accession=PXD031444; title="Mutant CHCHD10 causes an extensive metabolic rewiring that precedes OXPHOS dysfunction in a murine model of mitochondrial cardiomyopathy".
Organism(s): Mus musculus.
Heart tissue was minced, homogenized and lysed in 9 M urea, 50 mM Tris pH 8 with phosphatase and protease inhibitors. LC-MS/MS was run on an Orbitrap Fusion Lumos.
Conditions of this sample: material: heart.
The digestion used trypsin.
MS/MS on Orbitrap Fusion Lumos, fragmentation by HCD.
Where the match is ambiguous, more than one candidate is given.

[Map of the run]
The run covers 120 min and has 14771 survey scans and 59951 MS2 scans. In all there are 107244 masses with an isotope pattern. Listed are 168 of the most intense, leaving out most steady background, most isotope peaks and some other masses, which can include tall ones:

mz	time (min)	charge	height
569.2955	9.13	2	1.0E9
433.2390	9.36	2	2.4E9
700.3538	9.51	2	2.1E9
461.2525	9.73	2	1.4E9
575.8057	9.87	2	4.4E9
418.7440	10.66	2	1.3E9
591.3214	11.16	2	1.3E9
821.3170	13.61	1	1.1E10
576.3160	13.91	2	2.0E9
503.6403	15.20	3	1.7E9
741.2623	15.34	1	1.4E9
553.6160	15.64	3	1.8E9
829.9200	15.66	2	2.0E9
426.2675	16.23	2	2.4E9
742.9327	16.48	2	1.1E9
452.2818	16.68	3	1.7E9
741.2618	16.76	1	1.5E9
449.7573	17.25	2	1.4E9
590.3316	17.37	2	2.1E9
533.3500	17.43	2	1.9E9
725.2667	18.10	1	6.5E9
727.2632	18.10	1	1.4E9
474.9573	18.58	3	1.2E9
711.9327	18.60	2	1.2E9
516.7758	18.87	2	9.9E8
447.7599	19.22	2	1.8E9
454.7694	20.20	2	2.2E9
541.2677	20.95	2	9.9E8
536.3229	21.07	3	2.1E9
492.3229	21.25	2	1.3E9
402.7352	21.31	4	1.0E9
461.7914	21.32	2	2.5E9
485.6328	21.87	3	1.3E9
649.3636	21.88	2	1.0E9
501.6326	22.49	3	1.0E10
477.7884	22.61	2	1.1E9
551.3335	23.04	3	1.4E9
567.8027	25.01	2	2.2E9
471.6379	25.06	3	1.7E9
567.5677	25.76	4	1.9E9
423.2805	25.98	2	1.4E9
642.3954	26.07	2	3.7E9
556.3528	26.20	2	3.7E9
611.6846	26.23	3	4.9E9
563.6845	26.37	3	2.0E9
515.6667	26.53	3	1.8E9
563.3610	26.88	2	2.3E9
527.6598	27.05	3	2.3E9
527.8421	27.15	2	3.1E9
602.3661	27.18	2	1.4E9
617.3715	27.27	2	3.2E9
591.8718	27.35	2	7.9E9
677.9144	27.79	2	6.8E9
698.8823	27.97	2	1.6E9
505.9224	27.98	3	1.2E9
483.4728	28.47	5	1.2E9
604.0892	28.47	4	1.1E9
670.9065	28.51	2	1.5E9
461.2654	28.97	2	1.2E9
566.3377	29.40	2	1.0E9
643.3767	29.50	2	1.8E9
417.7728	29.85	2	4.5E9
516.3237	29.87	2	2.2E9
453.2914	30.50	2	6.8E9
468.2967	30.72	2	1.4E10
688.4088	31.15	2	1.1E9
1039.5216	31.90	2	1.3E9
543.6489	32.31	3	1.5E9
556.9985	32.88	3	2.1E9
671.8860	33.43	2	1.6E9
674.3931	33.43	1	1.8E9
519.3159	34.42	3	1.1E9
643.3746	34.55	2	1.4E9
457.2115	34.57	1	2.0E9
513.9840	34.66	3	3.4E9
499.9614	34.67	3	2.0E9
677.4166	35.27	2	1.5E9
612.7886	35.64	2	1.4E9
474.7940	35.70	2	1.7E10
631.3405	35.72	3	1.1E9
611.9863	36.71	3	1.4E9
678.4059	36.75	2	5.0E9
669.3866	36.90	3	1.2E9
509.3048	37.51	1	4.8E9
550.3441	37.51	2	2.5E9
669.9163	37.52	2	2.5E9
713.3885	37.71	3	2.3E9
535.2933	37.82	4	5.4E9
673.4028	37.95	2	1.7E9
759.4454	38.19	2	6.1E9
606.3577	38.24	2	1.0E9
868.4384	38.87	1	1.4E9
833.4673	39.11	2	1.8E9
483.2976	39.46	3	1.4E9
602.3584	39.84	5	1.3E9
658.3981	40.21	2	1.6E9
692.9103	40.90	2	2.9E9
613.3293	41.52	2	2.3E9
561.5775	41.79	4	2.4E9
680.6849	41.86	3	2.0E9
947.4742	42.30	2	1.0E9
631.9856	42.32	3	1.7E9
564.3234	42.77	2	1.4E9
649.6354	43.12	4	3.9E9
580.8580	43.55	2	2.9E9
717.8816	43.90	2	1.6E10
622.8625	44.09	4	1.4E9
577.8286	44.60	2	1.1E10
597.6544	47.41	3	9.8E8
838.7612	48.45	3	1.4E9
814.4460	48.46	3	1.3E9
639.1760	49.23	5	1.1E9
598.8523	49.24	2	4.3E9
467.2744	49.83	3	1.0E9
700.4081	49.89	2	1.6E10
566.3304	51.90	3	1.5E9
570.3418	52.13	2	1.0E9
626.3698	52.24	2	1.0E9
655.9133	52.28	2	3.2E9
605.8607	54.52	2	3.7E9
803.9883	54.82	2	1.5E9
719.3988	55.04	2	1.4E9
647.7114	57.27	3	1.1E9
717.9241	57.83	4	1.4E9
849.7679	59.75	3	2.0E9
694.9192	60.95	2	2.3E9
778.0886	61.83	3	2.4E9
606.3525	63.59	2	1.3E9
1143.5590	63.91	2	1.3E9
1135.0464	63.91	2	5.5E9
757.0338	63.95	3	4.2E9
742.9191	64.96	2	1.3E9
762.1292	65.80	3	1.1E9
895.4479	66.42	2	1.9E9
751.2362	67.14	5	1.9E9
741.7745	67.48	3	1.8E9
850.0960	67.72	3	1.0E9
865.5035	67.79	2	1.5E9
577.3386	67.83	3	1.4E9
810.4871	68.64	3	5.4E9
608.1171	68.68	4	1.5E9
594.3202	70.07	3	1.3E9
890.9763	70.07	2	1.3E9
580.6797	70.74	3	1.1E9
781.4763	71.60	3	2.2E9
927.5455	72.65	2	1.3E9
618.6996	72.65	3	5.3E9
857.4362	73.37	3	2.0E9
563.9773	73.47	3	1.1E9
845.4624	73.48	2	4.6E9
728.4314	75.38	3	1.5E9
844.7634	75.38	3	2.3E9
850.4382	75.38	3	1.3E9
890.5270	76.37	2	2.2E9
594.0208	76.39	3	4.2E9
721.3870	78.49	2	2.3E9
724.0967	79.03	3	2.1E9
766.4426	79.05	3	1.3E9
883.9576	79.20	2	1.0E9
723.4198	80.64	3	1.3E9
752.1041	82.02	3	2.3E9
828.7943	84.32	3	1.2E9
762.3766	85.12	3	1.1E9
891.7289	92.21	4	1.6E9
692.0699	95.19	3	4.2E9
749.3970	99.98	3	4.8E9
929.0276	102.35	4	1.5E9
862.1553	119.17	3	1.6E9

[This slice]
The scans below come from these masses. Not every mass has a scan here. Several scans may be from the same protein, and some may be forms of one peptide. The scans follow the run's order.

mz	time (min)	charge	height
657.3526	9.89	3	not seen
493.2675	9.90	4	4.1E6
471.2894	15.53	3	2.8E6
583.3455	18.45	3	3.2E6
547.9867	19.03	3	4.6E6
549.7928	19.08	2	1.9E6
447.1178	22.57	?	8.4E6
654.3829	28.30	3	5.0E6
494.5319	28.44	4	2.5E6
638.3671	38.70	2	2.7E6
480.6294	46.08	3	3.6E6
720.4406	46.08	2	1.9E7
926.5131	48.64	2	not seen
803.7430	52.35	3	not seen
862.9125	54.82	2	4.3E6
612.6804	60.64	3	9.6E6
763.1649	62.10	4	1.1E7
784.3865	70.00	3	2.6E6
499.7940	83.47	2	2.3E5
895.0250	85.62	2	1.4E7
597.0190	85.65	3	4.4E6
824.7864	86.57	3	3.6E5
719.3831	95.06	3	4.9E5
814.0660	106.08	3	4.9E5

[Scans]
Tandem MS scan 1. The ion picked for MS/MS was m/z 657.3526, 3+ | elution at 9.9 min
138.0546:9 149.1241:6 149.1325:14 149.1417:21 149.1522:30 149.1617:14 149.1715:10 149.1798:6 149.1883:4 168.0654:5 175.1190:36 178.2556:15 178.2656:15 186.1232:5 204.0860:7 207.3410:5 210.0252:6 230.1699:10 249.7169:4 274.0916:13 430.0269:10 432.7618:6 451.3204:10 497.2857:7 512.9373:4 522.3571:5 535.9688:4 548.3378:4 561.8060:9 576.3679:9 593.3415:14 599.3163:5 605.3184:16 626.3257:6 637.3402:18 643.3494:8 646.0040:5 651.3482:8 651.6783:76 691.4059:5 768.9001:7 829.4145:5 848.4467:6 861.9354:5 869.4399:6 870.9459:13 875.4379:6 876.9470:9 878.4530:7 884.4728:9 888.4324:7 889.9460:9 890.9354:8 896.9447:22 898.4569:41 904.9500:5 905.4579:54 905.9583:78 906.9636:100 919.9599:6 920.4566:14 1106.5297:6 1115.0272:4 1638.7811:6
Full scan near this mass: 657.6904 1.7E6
Candidates:
#1 [+304.2071]-EREEEEQK[+304.2071]ER | 0.98
Source protein: Apoptotic chromatin condensation inducer in the nucleus (Acin1, Q9JIX8)
Fragment matches:
175.1190	y1
432.7618	y4 2+
497.2857	y5 2+
512.9373	y9 3+
561.8060	y6 2+
626.3257	y7 2+
651.3482	precursor-H2O 3+
651.6783	precursor-NH3 3+
691.4059	a3
768.9001	y9 2+
848.4467	b4
889.9460	b9-NH3 2+
1106.5297	b6

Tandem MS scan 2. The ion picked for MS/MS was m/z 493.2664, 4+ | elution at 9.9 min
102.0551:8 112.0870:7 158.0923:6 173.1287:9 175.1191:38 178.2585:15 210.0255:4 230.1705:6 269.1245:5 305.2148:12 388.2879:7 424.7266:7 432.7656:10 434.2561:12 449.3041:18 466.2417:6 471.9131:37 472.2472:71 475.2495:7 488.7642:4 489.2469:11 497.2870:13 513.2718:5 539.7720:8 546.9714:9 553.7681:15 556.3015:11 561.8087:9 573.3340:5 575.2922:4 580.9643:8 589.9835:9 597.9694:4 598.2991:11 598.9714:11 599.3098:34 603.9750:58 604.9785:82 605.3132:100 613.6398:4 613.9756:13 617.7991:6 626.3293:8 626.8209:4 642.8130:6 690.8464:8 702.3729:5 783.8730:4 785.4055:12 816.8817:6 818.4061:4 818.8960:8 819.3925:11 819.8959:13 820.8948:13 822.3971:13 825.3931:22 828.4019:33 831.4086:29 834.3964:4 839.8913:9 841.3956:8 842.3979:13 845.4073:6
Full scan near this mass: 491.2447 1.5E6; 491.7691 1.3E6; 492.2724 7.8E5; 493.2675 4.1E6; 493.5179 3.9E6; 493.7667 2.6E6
The same neutral mass as scan 1, in a different charge state and at about the same time. The peaks in common include scan 1's y1, y4 2+, y5 2+, y6 2+ and y7 2+.
Candidates:
#1 [+304.2071]-EREEEEQK[+304.2071]ER | 0.99
Source protein: Apoptotic chromatin condensation inducer in the nucleus (Acin1, Q9JIX8)
Fragment matches:
102.0551	immonium E
112.0870	immonium R-NH3
158.0923	y1-NH3
175.1191	y1
305.2148	cleaved tag
424.7266	b4 2+
432.7656	y4 2+
434.2561	b1
488.7642	precursor-H2O 4+
489.2469	b5 2+
497.2870	y5 2+
553.7681	b6 2+
556.3015	b8 3+
561.8087	y6 2+
573.3340	b2-NH3
599.3098	b9 3+
617.7991	b7 2+
626.3293	y7 2+
690.8464	y8 2+
702.3729	b3-NH3

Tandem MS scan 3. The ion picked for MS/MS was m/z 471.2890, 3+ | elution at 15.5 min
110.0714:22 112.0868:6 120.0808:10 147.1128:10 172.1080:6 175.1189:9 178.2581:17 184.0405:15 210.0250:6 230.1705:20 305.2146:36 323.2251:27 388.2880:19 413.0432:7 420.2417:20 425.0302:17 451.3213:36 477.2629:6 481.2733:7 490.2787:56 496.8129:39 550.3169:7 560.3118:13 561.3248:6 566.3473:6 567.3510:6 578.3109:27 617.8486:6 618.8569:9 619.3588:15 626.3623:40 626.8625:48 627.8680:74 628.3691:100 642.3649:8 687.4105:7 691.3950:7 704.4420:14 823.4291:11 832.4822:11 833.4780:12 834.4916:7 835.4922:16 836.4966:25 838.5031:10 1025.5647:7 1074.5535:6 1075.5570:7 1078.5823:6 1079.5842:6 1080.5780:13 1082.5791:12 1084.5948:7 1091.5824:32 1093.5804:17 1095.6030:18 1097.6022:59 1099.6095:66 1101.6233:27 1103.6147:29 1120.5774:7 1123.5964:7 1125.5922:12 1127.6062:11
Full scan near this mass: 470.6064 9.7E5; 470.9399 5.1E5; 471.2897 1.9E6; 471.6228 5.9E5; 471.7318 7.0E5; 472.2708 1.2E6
Candidates:
#1 [+304.2071]-DGTINRK[+304.2071] | 0.70
Source protein: Bifunctional coenzyme A synthase (Coasy, Q9DBL7), if the peptide is right
Fragment matches:
112.0868	immonium R-NH3
305.2146	cleaved tag
420.2417	b1
451.3213	y1
477.2629	b2
481.2733	b6 2+
496.8129	y6 2+
550.3169	a3
578.3109	b3
691.3950	b4
704.4420	y3-NH3

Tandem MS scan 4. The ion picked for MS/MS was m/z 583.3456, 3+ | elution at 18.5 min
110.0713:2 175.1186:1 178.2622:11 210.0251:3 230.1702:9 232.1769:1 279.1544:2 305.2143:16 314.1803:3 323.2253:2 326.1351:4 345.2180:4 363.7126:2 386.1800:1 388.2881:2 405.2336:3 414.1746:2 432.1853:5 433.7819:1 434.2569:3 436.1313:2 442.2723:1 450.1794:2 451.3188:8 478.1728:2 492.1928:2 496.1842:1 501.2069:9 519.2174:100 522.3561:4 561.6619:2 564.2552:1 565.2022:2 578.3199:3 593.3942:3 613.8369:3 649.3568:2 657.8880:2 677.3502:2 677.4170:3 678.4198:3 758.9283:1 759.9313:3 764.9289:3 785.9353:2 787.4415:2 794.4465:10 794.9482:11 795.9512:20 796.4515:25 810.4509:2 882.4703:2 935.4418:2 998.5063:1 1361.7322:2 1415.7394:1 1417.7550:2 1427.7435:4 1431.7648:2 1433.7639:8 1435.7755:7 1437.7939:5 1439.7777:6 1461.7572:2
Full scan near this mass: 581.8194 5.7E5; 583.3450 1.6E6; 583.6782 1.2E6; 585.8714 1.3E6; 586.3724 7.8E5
Candidates:
#1 [+304.2071]-EK[+304.2071]C[+57.0215]EAAK[+304.2071] | 0.90
Source protein: Vigilin (Hdlbp, Q8VDJ3)
Fragment matches:
305.2143	cleaved tag
433.7819	b2 2+
434.2569	b1
451.3188	y1
522.3561	y2
578.3199	b4 2+
593.3942	y3
613.8369	b5 2+
649.3568	b6 2+
657.8880	y6 2+
882.4703	y5

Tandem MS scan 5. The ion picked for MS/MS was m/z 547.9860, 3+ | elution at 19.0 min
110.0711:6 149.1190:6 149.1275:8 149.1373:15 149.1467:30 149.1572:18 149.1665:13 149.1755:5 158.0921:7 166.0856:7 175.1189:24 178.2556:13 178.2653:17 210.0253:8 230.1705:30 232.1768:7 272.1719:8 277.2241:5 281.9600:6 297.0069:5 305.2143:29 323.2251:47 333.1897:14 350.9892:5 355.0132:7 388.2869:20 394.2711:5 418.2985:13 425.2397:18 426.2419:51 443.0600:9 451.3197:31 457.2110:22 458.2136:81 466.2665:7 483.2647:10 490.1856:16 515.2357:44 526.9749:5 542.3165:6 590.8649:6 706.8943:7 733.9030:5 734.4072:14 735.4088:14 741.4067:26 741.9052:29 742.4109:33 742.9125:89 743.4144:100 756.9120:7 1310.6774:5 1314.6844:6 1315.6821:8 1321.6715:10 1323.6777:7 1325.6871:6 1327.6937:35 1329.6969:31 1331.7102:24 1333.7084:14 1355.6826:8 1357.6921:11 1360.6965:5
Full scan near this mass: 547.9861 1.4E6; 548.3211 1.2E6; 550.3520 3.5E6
Candidates:
#1 [+304.2071]-LESNK[+304.2071]EGTR | 0.50
Source protein: Ubiquitin-fold modifier-conjugating enzyme 1 (Ufc1, Q9CR09), if the peptide is right
Fragment matches:
158.0921	y1-NH3
175.1189	y1
305.2143	cleaved tag
333.1897	y3
418.2985	b1
542.3165	precursor-NH3 3+
590.8649	b5 2+
734.4072	b8 2+

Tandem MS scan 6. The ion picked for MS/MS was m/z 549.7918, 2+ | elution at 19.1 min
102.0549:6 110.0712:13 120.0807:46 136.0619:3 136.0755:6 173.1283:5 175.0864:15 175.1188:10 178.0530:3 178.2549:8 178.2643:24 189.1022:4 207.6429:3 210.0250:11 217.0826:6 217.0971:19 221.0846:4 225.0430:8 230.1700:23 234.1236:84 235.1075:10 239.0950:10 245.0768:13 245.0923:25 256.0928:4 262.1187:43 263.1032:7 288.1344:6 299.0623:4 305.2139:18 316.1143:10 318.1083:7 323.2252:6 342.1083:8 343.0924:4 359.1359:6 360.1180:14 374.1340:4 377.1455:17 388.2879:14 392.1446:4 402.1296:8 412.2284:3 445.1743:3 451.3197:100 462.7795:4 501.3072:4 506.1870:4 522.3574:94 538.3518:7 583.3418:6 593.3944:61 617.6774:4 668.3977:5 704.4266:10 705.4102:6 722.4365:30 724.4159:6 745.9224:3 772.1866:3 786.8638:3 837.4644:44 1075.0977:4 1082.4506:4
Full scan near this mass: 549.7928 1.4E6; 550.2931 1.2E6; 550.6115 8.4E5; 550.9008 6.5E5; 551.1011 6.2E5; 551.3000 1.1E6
Candidates:
#1 NFDEAAK[+304.2071] | 0.98
Source protein: Cytochrome c oxidase assembly factor 7 (Coa7, Q921H9)
Fragment matches:
102.0549	immonium E
120.0807	immonium F
217.0826	internal DE-CO
234.1236	a2
235.1075	internal FD-CO
245.0768	internal DE
245.0923	b2-NH3
262.1187	b2
263.1032	internal FD
305.2139	cleaved tag
316.1143	internal DEA
359.1359	b3-H2O
360.1180	b3-NH3
374.1340	internal FDE-H2O
377.1455	b3
392.1446	internal FDE
451.3197	y1
506.1870	b4
522.3574	y2
593.3944	y3
704.4266	y4-H2O
705.4102	y4-NH3
722.4365	y4
837.4644	y5

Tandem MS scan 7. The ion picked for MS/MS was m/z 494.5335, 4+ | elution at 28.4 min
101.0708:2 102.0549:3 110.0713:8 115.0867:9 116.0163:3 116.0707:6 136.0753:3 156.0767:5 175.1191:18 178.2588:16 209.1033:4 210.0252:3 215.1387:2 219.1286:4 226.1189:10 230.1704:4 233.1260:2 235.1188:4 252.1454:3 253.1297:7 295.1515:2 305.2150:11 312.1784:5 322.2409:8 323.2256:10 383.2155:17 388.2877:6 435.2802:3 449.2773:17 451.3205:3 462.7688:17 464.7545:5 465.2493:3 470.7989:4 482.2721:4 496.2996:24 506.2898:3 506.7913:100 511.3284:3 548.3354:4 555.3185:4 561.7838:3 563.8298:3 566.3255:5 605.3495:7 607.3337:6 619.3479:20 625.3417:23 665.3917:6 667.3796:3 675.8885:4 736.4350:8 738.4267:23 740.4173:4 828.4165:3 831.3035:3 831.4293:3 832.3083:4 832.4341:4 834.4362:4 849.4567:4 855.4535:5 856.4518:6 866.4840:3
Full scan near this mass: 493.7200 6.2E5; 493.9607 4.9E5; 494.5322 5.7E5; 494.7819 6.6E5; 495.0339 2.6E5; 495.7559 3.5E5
Candidates:
#1 [+304.2071]-C[+57.0215]K[+304.2071]DPQLEIAHR | 0.99
Source protein: SPARC-related modular calcium-binding protein 2 (Smoc2, Q8CD91)
Fragment matches:
101.0708	immonium Q
102.0549	immonium E
110.0713	immonium H
175.1191	y1
209.1033	internal AH
226.1189	internal PQ
295.1515	y2-NH3
305.2150	cleaved tag
312.1784	y2
383.2155	y3
449.2773	b2 2+
465.2493	b1
482.2721	y8 2+
496.2996	y4
506.7913	b3 2+
548.3354	internal K[+304.2071]D
555.3185	b4 2+
607.3337	y5-H2O
619.3479	b5 2+
625.3417	y5
667.3796	b6-NH3 2+
675.8885	b6 2+
738.4267	y6
740.4173	b7 2+
849.4567	y7-NH3
866.4840	y7

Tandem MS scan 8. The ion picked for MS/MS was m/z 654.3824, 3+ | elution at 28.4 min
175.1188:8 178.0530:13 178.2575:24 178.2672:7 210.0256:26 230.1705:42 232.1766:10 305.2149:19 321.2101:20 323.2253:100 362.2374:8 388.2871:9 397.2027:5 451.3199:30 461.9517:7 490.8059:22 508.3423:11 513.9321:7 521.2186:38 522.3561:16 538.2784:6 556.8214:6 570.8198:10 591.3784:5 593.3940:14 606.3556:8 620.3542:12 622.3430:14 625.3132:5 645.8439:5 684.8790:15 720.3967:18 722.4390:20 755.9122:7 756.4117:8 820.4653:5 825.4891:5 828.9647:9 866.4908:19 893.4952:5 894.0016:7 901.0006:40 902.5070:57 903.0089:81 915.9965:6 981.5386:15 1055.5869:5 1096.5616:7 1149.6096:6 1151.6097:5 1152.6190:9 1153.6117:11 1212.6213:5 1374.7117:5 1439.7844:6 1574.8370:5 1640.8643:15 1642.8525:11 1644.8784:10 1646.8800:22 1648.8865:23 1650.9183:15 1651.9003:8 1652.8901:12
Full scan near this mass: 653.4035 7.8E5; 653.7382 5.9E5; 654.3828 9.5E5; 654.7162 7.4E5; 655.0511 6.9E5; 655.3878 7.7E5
Candidates:
#1 [+304.2071]-GAK[+304.2071]DC[+57.0215]VEAAK[+304.2071] | 0.99
Source protein: Vigilin (Hdlbp, Q8VDJ3)
Fragment matches:
305.2149	cleaved tag
362.2374	b1
451.3199	y1
490.8059	b4 2+
522.3561	y2
570.8198	b5 2+
593.3940	y3
620.3542	b6 2+
684.8790	b7 2+
720.3967	b8 2+
722.4390	y4
755.9122	b9 2+
756.4117	b9 2+ isotope
981.5386	y6
1096.5616	y7
1439.7844	b8

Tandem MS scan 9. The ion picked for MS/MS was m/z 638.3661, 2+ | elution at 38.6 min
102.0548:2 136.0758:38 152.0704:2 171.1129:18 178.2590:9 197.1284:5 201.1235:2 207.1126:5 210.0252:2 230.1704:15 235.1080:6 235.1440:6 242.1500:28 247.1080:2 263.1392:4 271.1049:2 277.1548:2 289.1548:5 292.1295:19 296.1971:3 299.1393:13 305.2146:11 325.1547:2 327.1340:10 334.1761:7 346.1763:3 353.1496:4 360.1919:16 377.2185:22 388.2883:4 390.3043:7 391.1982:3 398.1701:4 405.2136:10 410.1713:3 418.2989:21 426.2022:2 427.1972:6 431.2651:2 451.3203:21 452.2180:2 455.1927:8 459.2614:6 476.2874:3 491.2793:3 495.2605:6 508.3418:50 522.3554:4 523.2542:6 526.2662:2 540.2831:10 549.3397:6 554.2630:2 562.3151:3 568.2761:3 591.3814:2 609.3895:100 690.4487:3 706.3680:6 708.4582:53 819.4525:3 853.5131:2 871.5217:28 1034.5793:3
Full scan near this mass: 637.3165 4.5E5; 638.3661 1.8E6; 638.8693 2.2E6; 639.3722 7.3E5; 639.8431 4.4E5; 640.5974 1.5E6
Candidates:
#1 LGAYYVTGK[+304.2071] | 0.99
Source protein: Cytochrome c oxidase assembly factor 7 (Coa7, Q921H9)
Fragment matches:
136.0758	immonium Y
171.1129	b2
201.1235	internal VT
207.1126	internal AY-CO
235.1080	internal AY
235.1440	internal YV-CO
242.1500	b3
263.1392	internal YV
292.1295	internal GAY
299.1393	internal YY-CO
305.2146	cleaved tag
327.1340	internal YY
377.2185	a4
398.1701	internal AYY
405.2136	b4
426.2022	internal YYV
451.3203	y1
455.1927	internal GAYY
508.3418	y2
540.2831	a5
568.2761	b5
591.3814	y3-H2O
609.3895	y3
690.4487	y4-H2O
708.4582	y4
853.5131	y5-H2O
871.5217	y5
1034.5793	y6

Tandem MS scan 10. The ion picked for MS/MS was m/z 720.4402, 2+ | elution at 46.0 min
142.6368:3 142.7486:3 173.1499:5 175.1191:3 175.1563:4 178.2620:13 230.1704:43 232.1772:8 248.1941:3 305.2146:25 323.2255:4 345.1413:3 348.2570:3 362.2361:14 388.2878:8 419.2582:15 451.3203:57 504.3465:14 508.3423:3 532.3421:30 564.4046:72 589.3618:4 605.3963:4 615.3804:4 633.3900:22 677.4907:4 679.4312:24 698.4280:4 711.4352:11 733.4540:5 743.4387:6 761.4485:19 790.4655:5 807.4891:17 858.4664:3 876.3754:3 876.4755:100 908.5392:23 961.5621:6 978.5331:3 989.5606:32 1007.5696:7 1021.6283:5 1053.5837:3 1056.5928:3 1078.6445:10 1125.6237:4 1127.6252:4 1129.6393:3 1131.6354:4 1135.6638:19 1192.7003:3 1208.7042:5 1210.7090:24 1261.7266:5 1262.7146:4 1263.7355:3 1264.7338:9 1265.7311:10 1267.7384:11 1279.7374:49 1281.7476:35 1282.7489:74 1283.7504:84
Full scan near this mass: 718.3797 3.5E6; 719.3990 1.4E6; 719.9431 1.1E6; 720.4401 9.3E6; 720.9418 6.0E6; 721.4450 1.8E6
Candidates:
#1 [+304.2071]-GGLTQDLK[+304.2071] | 0.99
Source protein: Cytochrome c oxidase assembly factor 7 (Coa7, Q921H9)
Fragment matches:
305.2146	cleaved tag
345.1413	internal TQD
362.2361	b1
419.2582	b2
451.3203	y1
504.3465	a3
532.3421	b3
564.4046	y2
605.3963	a4
615.3804	b4-H2O
633.3900	b4
679.4312	y3
711.4352	precursor-H2O 2+
733.4540	a5
743.4387	b5-H2O
761.4485	b5
790.4655	y4-NH3
807.4891	y4
858.4664	b6-H2O
876.4755	b6
908.5392	y5
961.5621	a7
989.5606	b7
1021.6283	y6
1078.6445	y7

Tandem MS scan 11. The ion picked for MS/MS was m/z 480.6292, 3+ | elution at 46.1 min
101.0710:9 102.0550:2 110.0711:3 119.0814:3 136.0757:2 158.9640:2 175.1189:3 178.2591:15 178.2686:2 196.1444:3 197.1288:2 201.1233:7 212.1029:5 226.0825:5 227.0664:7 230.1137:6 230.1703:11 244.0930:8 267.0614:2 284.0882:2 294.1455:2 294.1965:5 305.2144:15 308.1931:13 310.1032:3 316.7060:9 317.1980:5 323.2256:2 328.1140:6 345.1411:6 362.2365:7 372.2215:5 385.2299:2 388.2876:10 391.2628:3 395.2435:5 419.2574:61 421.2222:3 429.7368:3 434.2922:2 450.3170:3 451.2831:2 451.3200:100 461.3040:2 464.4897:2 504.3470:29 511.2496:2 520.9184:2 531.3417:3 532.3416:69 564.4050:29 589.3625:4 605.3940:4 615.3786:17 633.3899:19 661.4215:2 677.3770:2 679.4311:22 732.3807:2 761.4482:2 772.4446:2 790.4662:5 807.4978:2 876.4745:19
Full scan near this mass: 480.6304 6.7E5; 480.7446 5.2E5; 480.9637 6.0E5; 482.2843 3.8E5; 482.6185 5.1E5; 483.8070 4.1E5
The same neutral mass as scan 10, at another charge and at about the same time. Shared peaks include scan 10's b3, b4, b5, b6, y1, y2, y3 and y4.
Candidates:
#1 [+304.2071]-GGLTQDLK[+304.2071] | 0.99
Source protein: Cytochrome c oxidase assembly factor 7 (Coa7, Q921H9)
Fragment matches:
101.0710	immonium Q
212.1029	internal TQ-H2O
230.1137	internal TQ
244.0930	internal QD
305.2144	cleaved tag
345.1411	internal TQD
362.2365	b1
391.2628	a2
395.2435	y4-H2O 2+
419.2574	b2
434.2922	y1-NH3
451.3200	y1
504.3470	a3
532.3416	b3
564.4050	y2
605.3940	a4
615.3786	b4-H2O
633.3899	b4
661.4215	y3-H2O
679.4311	y3
761.4482	b5
790.4662	y4-NH3
807.4978	y4
876.4745	b6

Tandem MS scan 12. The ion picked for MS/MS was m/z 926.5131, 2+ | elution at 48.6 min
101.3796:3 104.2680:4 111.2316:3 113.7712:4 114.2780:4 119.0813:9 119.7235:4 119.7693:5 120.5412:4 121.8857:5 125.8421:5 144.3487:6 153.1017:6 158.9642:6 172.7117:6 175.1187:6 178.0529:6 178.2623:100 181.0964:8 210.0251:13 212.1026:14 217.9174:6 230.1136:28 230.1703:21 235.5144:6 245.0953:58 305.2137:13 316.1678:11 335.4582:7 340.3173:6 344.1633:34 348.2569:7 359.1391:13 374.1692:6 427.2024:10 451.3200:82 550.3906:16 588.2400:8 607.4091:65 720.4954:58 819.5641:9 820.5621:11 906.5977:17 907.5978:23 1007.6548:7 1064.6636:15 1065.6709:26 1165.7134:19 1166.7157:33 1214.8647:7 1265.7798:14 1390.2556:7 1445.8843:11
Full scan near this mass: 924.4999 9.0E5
Candidates:
#1 TQNPM[+15.9949]VTGTSVLGVK[+304.2071] | 0.90
#2 TQNP[+15.9949]MVTGTSVLGVK[+304.2071] | 0.10
Localization is not certain.
Source protein: Proteasome subunit beta type-4 (Psmb4, P99026)
Fragment matches (best match):
212.1026	b2-H2O
230.1136	b2
245.0953	internal PM[+15.9949]
305.2137	cleaved tag
344.1633	internal PM[+15.9949]V
359.1391	internal NPM[+15.9949]
451.3200	y1
550.3906	y2
588.2400	b5
607.4091	y3
720.4954	y4
819.5641	y5
906.5977	y6
1007.6548	y7
1064.6636	y8
1165.7134	y9

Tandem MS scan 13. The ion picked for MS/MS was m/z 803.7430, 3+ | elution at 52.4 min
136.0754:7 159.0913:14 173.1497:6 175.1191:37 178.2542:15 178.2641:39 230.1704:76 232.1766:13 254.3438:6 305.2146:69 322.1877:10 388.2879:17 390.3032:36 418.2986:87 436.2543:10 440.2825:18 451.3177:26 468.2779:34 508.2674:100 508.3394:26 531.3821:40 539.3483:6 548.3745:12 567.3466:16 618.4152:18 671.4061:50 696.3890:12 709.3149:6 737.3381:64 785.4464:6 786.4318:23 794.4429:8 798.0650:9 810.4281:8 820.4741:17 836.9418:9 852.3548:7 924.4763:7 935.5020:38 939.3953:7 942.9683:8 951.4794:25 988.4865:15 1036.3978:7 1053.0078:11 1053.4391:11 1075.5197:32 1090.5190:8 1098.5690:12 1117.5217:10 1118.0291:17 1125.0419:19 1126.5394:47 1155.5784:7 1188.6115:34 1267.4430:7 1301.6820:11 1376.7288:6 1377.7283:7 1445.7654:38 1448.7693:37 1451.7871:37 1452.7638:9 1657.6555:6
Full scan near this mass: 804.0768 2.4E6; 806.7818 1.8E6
Candidates:
#1 [+304.2071]-YVENNK[+304.2071]NSDNDWFR | 0.99
Source protein: Ubiquitin-fold modifier-conjugating enzyme 1 (Ufc1, Q9CR09)
Fragment matches:
136.0754	immonium Y
159.0913	immonium W
175.1191	y1
305.2146	cleaved tag
322.1877	y2
440.2825	a1
468.2779	b1
508.2674	y3
539.3483	a2
567.3466	b2
696.3890	b3
737.3381	y5
798.0650	precursor-NH3 3+
810.4281	b4
836.9418	b9 2+
924.4763	b5
939.3953	y7
942.9683	b11-NH3 2+
951.4794	b11 2+
1053.4391	y8

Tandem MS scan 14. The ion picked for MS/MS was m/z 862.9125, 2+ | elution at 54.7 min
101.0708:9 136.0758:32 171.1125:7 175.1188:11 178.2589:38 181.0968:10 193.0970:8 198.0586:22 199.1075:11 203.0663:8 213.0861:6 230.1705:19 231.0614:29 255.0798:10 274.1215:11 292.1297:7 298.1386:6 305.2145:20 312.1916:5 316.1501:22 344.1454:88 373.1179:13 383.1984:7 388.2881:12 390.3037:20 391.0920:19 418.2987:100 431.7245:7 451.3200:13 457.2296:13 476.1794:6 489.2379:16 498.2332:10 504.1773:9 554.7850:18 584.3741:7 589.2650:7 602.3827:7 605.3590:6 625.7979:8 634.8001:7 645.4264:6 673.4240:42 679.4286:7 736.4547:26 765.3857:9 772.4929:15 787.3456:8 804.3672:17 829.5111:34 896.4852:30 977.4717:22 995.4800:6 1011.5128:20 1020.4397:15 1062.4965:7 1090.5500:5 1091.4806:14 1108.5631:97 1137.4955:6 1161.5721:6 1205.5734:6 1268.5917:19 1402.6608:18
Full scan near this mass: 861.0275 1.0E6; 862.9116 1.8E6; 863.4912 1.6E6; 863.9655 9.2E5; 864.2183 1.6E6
Candidates:
#1 DDILC[+57.0215]PDC[+57.0215]GK[+304.2071]DI | 0.99
Source protein: Four and a half LIM domains protein 2 (Fhl2, O70433)
Fragment matches:
203.0663	a2
231.0614	b2
305.2145	cleaved tag
316.1501	a3
344.1454	b3
373.1179	internal C[+57.0215]PD
457.2296	b4
554.7850	y7 2+
605.3590	internal GK[+304.2071]D
625.7979	y8-H2O 2+
634.8001	y8 2+
679.4286	y3
736.4547	y4
765.3857	internal DC[+57.0215]GK[+304.2071]
896.4852	y5
977.4717	internal PDC[+57.0215]GK[+304.2071]D
1011.5128	y6
1090.5500	y7-H2O
1108.5631	y7
1268.5917	y8

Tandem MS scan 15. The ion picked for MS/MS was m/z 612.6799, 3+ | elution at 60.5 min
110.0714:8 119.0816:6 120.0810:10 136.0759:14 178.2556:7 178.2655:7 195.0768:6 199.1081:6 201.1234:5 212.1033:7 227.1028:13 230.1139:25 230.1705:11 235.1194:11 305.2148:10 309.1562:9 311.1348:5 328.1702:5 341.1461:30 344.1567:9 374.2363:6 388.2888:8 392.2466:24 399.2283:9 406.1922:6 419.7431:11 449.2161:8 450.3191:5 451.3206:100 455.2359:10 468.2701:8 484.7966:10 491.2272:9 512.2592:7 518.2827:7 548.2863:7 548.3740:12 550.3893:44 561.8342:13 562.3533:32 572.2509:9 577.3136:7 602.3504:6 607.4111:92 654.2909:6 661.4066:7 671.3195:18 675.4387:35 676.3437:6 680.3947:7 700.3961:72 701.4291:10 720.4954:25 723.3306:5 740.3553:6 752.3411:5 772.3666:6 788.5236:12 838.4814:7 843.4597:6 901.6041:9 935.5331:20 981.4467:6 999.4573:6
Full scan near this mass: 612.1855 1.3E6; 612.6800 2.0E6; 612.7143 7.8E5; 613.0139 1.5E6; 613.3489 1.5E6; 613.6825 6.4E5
Compared with scan 12, this peptide measures about 15.99 Da lighter. Shared peaks include that scan's b2, y1, y2, y3 and y4. Shifted by that mass: scan 12's b5 to 572.2509.
Candidates:
#1 TQNPMVTGTSVLGVK[+304.2071] | 0.99
Source protein: Proteasome subunit beta type-4 (Psmb4, P99026)
Fragment matches:
212.1033	b2-H2O
230.1139	b2
305.2148	cleaved tag
328.1702	internal PMV
344.1567	b3
451.3206	y1
550.3893	y2
572.2509	b5
607.4111	y3
654.2909	b6-NH3
671.3195	b6
720.4954	y4
772.3666	b7
999.4573	b10-H2O

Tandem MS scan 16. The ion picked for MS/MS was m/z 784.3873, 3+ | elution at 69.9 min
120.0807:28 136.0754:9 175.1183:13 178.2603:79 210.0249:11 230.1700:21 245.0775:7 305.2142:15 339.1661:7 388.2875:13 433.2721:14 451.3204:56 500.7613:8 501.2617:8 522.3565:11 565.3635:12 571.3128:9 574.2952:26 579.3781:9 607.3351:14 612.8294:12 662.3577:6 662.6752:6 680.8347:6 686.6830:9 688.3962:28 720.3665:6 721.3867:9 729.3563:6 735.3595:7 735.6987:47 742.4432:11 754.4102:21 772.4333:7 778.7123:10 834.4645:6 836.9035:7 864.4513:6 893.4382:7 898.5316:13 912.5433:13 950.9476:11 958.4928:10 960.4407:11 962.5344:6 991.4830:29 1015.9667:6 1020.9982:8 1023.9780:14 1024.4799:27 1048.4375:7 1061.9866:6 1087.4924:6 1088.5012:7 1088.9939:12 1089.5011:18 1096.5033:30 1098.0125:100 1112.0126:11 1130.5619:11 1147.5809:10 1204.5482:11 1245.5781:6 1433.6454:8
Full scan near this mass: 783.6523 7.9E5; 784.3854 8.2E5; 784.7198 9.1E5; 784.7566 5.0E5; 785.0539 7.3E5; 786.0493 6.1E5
Candidates:
#1 [+304.2071]-QSSFFGMDRPSQLRDEF | 0.99
Source protein: GDP-fucose protein O-fucosyltransferase 1 (Pofut1, Q91ZW2)
Fragment matches:
120.0807	immonium F
305.2142	cleaved tag
433.2721	b1
574.2952	y9 2+
607.3351	b3
680.8347	b9 2+
729.3563	b10 2+
754.4102	b4
778.7123	precursor-NH3 3+
836.9035	b12 2+
893.4382	b13 2+
958.4928	b6
991.4830	y8
1130.5619	y9-NH3
1147.5809	y9
1204.5482	b8
1245.5781	y10-NH3
1433.6454	y12-NH3

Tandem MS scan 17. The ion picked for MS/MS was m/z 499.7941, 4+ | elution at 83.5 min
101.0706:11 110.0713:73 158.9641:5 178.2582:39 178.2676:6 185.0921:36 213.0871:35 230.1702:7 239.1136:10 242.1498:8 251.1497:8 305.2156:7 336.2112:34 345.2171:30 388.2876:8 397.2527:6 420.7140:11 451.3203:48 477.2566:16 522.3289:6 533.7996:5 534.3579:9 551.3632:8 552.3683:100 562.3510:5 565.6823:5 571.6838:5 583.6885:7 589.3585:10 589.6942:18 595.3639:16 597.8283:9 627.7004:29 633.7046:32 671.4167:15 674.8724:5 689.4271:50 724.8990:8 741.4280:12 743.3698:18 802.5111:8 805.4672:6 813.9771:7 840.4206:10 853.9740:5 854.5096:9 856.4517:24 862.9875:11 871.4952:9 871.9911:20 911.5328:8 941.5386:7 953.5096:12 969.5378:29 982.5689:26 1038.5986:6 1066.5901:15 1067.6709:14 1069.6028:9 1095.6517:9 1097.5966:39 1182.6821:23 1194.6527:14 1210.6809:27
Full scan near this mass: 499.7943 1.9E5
Candidates: unknown

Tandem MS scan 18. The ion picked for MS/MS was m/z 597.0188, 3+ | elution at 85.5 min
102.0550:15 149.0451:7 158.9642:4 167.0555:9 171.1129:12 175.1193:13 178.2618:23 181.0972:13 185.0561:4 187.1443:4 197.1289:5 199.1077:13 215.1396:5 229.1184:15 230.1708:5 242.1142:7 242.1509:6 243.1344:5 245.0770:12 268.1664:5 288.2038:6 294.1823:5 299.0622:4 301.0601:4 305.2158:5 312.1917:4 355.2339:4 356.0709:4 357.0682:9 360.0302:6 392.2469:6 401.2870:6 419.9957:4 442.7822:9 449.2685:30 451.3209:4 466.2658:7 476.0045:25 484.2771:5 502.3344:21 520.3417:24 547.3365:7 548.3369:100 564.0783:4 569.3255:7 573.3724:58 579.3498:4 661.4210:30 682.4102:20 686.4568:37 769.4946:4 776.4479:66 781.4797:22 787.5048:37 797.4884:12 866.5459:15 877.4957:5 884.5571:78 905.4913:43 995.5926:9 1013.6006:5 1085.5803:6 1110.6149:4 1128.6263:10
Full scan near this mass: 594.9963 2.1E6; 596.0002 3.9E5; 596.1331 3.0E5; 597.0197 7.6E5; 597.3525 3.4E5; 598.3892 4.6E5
Candidates:
#1 [+304.2071]-SGVLDEPTIATILR | 0.99
Source protein: Serine/threonine-protein kinase OSR1 (Oxsr1, Q6P9R2)
Fragment matches:
102.0550	immonium E
171.1129	internal PT-CO
175.1193	y1
181.0972	internal PT-H2O
187.1443	internal TI-CO
197.1289	internal TI-H2O
199.1077	internal PT
215.1396	internal TI
229.1184	internal LD
245.0770	internal DE
288.2038	y2
294.1823	internal PTI-H2O
305.2158	cleaved tag
312.1917	internal PTI
392.2469	b1
401.2870	y3
442.7822	y8 2+
449.2685	b2
484.2771	internal PTIAT
502.3344	y4
520.3417	a3
548.3369	b3
573.3724	y5
661.4210	b4
686.4568	y6
769.4946	y7-H2O
776.4479	b5
787.5048	y7
866.5459	y8-H2O
877.4957	a6
884.5571	y8
905.4913	b6
995.5926	y9-H2O
1013.6006	y9
1085.5803	b8-H2O
1110.6149	y10-H2O
1128.6263	y10

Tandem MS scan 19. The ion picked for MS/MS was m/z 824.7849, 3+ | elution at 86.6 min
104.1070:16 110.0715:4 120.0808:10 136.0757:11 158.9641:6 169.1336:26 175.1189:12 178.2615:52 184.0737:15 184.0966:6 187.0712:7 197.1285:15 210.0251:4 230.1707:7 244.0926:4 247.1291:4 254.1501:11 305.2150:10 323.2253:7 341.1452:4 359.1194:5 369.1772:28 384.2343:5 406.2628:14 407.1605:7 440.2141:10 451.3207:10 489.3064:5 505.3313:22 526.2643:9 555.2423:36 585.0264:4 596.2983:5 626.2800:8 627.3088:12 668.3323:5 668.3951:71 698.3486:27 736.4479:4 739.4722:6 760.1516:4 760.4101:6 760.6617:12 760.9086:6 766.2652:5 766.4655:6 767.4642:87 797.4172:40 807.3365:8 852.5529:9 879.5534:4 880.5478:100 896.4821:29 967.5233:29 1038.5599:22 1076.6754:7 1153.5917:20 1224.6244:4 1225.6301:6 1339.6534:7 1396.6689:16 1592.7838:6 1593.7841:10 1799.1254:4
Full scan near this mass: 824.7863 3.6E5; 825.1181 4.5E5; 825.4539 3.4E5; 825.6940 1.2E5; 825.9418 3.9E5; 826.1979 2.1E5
Candidates:
#1 [+304.2071]-TVYVLPVGDADAAVVATTSYR | 0.99
Source protein: MAP6 domain-containing protein 1 (Map6d1, Q14BB9)
Fragment matches:
136.0757	immonium Y
169.1336	internal PV-CO
175.1189	y1
187.0712	internal DA
197.1285	internal PV
244.0926	internal GDA
254.1501	internal PVG
305.2150	cleaved tag
359.1194	internal GDAD
369.1772	internal PVGD
406.2628	b1
440.2141	internal PVGDA
505.3313	b2
526.2643	y4
555.2423	internal PVGDAD
627.3088	y5
668.3951	b3
698.3486	y6
739.4722	a4
767.4642	b4
797.4172	y7
852.5529	a5
880.5478	b5
896.4821	y8
967.5233	y9
1038.5599	y10
1076.6754	b7
1153.5917	y11
1224.6244	y12
1225.6301	y12 isotope
1339.6534	y13
1396.6689	y14
1592.7838	y16
1593.7841	y16 isotope

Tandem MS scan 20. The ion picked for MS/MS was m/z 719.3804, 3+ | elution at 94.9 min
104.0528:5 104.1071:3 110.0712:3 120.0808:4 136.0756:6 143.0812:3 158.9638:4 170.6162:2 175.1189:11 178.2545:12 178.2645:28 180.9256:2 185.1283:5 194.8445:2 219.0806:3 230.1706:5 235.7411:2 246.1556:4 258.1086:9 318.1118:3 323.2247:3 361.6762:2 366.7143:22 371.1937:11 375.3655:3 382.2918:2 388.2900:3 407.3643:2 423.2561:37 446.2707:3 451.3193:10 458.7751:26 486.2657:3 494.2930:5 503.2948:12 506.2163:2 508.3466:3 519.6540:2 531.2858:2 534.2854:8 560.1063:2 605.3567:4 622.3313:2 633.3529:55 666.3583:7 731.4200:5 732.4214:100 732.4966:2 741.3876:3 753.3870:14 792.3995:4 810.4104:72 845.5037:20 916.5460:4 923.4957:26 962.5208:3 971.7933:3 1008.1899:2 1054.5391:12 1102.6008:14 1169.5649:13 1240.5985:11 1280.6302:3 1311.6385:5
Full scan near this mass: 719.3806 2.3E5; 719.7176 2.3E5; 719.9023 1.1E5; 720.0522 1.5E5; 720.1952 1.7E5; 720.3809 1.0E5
Candidates:
#1 [+304.2071]-DGGVVIAADMLGSYGSLAR | 0.99
Source protein: Proteasome subunit beta type-4 (Psmb4, P99026)
Fragment matches:
104.0528	immonium M
136.0756	immonium Y
143.0812	internal AA
175.1189	y1
185.1283	internal IA
246.1556	y2
258.1086	internal AAD
318.1118	internal ADM
371.1937	internal IAAD
446.2707	y4
486.2657	y5-NH3
503.2948	y5
534.2854	b3
605.3567	a4
633.3529	b4
666.3583	y6
732.4214	b5
753.3870	y7
792.3995	y8-H2O
810.4104	y8
845.5037	b6
916.5460	b7
923.4957	y9
1054.5391	y10
1102.6008	b9
1169.5649	y11
1240.5985	y12
1311.6385	y13

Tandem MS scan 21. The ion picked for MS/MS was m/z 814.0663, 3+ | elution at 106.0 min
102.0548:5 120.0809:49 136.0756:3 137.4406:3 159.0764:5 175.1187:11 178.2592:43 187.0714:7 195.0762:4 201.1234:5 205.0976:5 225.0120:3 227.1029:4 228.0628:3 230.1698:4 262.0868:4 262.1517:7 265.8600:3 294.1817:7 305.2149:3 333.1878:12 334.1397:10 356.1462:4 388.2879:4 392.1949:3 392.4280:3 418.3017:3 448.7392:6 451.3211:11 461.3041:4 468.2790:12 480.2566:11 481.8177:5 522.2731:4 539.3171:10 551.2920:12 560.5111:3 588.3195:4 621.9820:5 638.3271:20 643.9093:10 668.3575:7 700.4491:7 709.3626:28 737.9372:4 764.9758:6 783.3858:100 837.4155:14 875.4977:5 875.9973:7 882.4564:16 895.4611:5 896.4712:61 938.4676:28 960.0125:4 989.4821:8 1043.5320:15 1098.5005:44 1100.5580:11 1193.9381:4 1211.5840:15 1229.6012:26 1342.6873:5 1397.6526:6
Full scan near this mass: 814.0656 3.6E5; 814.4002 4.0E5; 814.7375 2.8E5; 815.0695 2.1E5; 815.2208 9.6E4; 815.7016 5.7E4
Candidates:
#1 [+304.2071]-YAEDIFGEIC[+57.0215]TQASAFASR | 0.99
Source protein: Actin-binding protein WASF2 (Wasf2, Q8BH43)
Fragment matches:
102.0548	immonium E
120.0809	immonium F
136.0756	immonium Y
159.0764	internal AS
175.1187	y1
187.0714	internal GE
205.0976	internal FG
262.0868	internal C[+57.0215]T
262.1517	y2
305.2149	cleaved tag
333.1878	y3
334.1397	internal FGE
468.2790	b1
480.2566	y4
539.3171	b2
551.2920	y5
638.3271	y6
668.3575	b3
709.3626	y7
783.3858	b4
837.4155	y8
896.4712	b5
938.4676	y9
1043.5320	b6
1098.5005	y10
1100.5580	b7
1211.5840	y11
1229.6012	b8
1342.6873	b9
1397.6526	y13

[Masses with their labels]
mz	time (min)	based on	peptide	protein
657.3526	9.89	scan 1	[+304.2071]-EREEEEQK[+304.2071]ER	Acin1
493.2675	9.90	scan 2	[+304.2071]-EREEEEQK[+304.2071]ER	Acin1
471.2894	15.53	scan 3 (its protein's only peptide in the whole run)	[+304.2071]-DGTINRK[+304.2071] (uncertain)	Coasy, if the peptide is right (rests on one peptide)
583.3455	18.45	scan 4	[+304.2071]-EK[+304.2071]C[+57.0215]EAAK[+304.2071]	Hdlbp
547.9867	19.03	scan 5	[+304.2071]-LESNK[+304.2071]EGTR (only a guess)	Ufc1, if the peptide is right
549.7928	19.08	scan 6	NFDEAAK[+304.2071]	Coa7
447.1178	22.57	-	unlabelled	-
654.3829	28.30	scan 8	[+304.2071]-GAK[+304.2071]DC[+57.0215]VEAAK[+304.2071]	Hdlbp
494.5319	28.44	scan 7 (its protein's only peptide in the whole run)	[+304.2071]-C[+57.0215]K[+304.2071]DPQLEIAHR	Smoc2 (rests on one peptide)
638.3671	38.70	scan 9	LGAYYVTGK[+304.2071]	Coa7
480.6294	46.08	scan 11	[+304.2071]-GGLTQDLK[+304.2071]	Coa7
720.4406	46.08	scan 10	[+304.2071]-GGLTQDLK[+304.2071]	Coa7
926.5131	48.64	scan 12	TQNPM[+15.9949]VTGTSVLGVK[+304.2071] (site uncertain)	Psmb4
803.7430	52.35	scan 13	[+304.2071]-YVENNK[+304.2071]NSDNDWFR	Ufc1
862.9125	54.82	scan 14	DDILC[+57.0215]PDC[+57.0215]GK[+304.2071]DI	Fhl2
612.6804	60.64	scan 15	TQNPMVTGTSVLGVK[+304.2071]	Psmb4
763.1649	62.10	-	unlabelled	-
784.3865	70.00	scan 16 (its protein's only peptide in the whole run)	[+304.2071]-QSSFFGMDRPSQLRDEF	Pofut1 (rests on one peptide)
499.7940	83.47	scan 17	unlabelled	-
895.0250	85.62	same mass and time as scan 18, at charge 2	[+304.2071]-SGVLDEPTIATILR	Oxsr1
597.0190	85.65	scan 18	[+304.2071]-SGVLDEPTIATILR	Oxsr1
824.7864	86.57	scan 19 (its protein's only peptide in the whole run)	[+304.2071]-TVYVLPVGDADAAVVATTSYR	Map6d1 (rests on one peptide)
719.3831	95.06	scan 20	[+304.2071]-DGGVVIAADMLGSYGSLAR	Psmb4
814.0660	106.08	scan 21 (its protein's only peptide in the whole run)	[+304.2071]-YAEDIFGEIC[+57.0215]TQASAFASR	Wasf2 (rests on one peptide)

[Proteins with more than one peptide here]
- Scans 4 and 8: 2 peptides of Vigilin (Hdlbp, Q8VDJ3). These scans cover residues 851-860 and 958-964 of its 1268 residues.
- Scans 6, 9, 10 and 11: 3 peptides of Cytochrome c oxidase assembly factor 7 (Coa7, Q921H9). These scans cover residues 50-56 and 74-90 of its 231 residues.
- Scans 12, 15 and 20: 2 peptides of Proteasome subunit beta type-4 (Psmb4, P99026). These scans cover residues 46-60 and 62-80 of its 264 residues.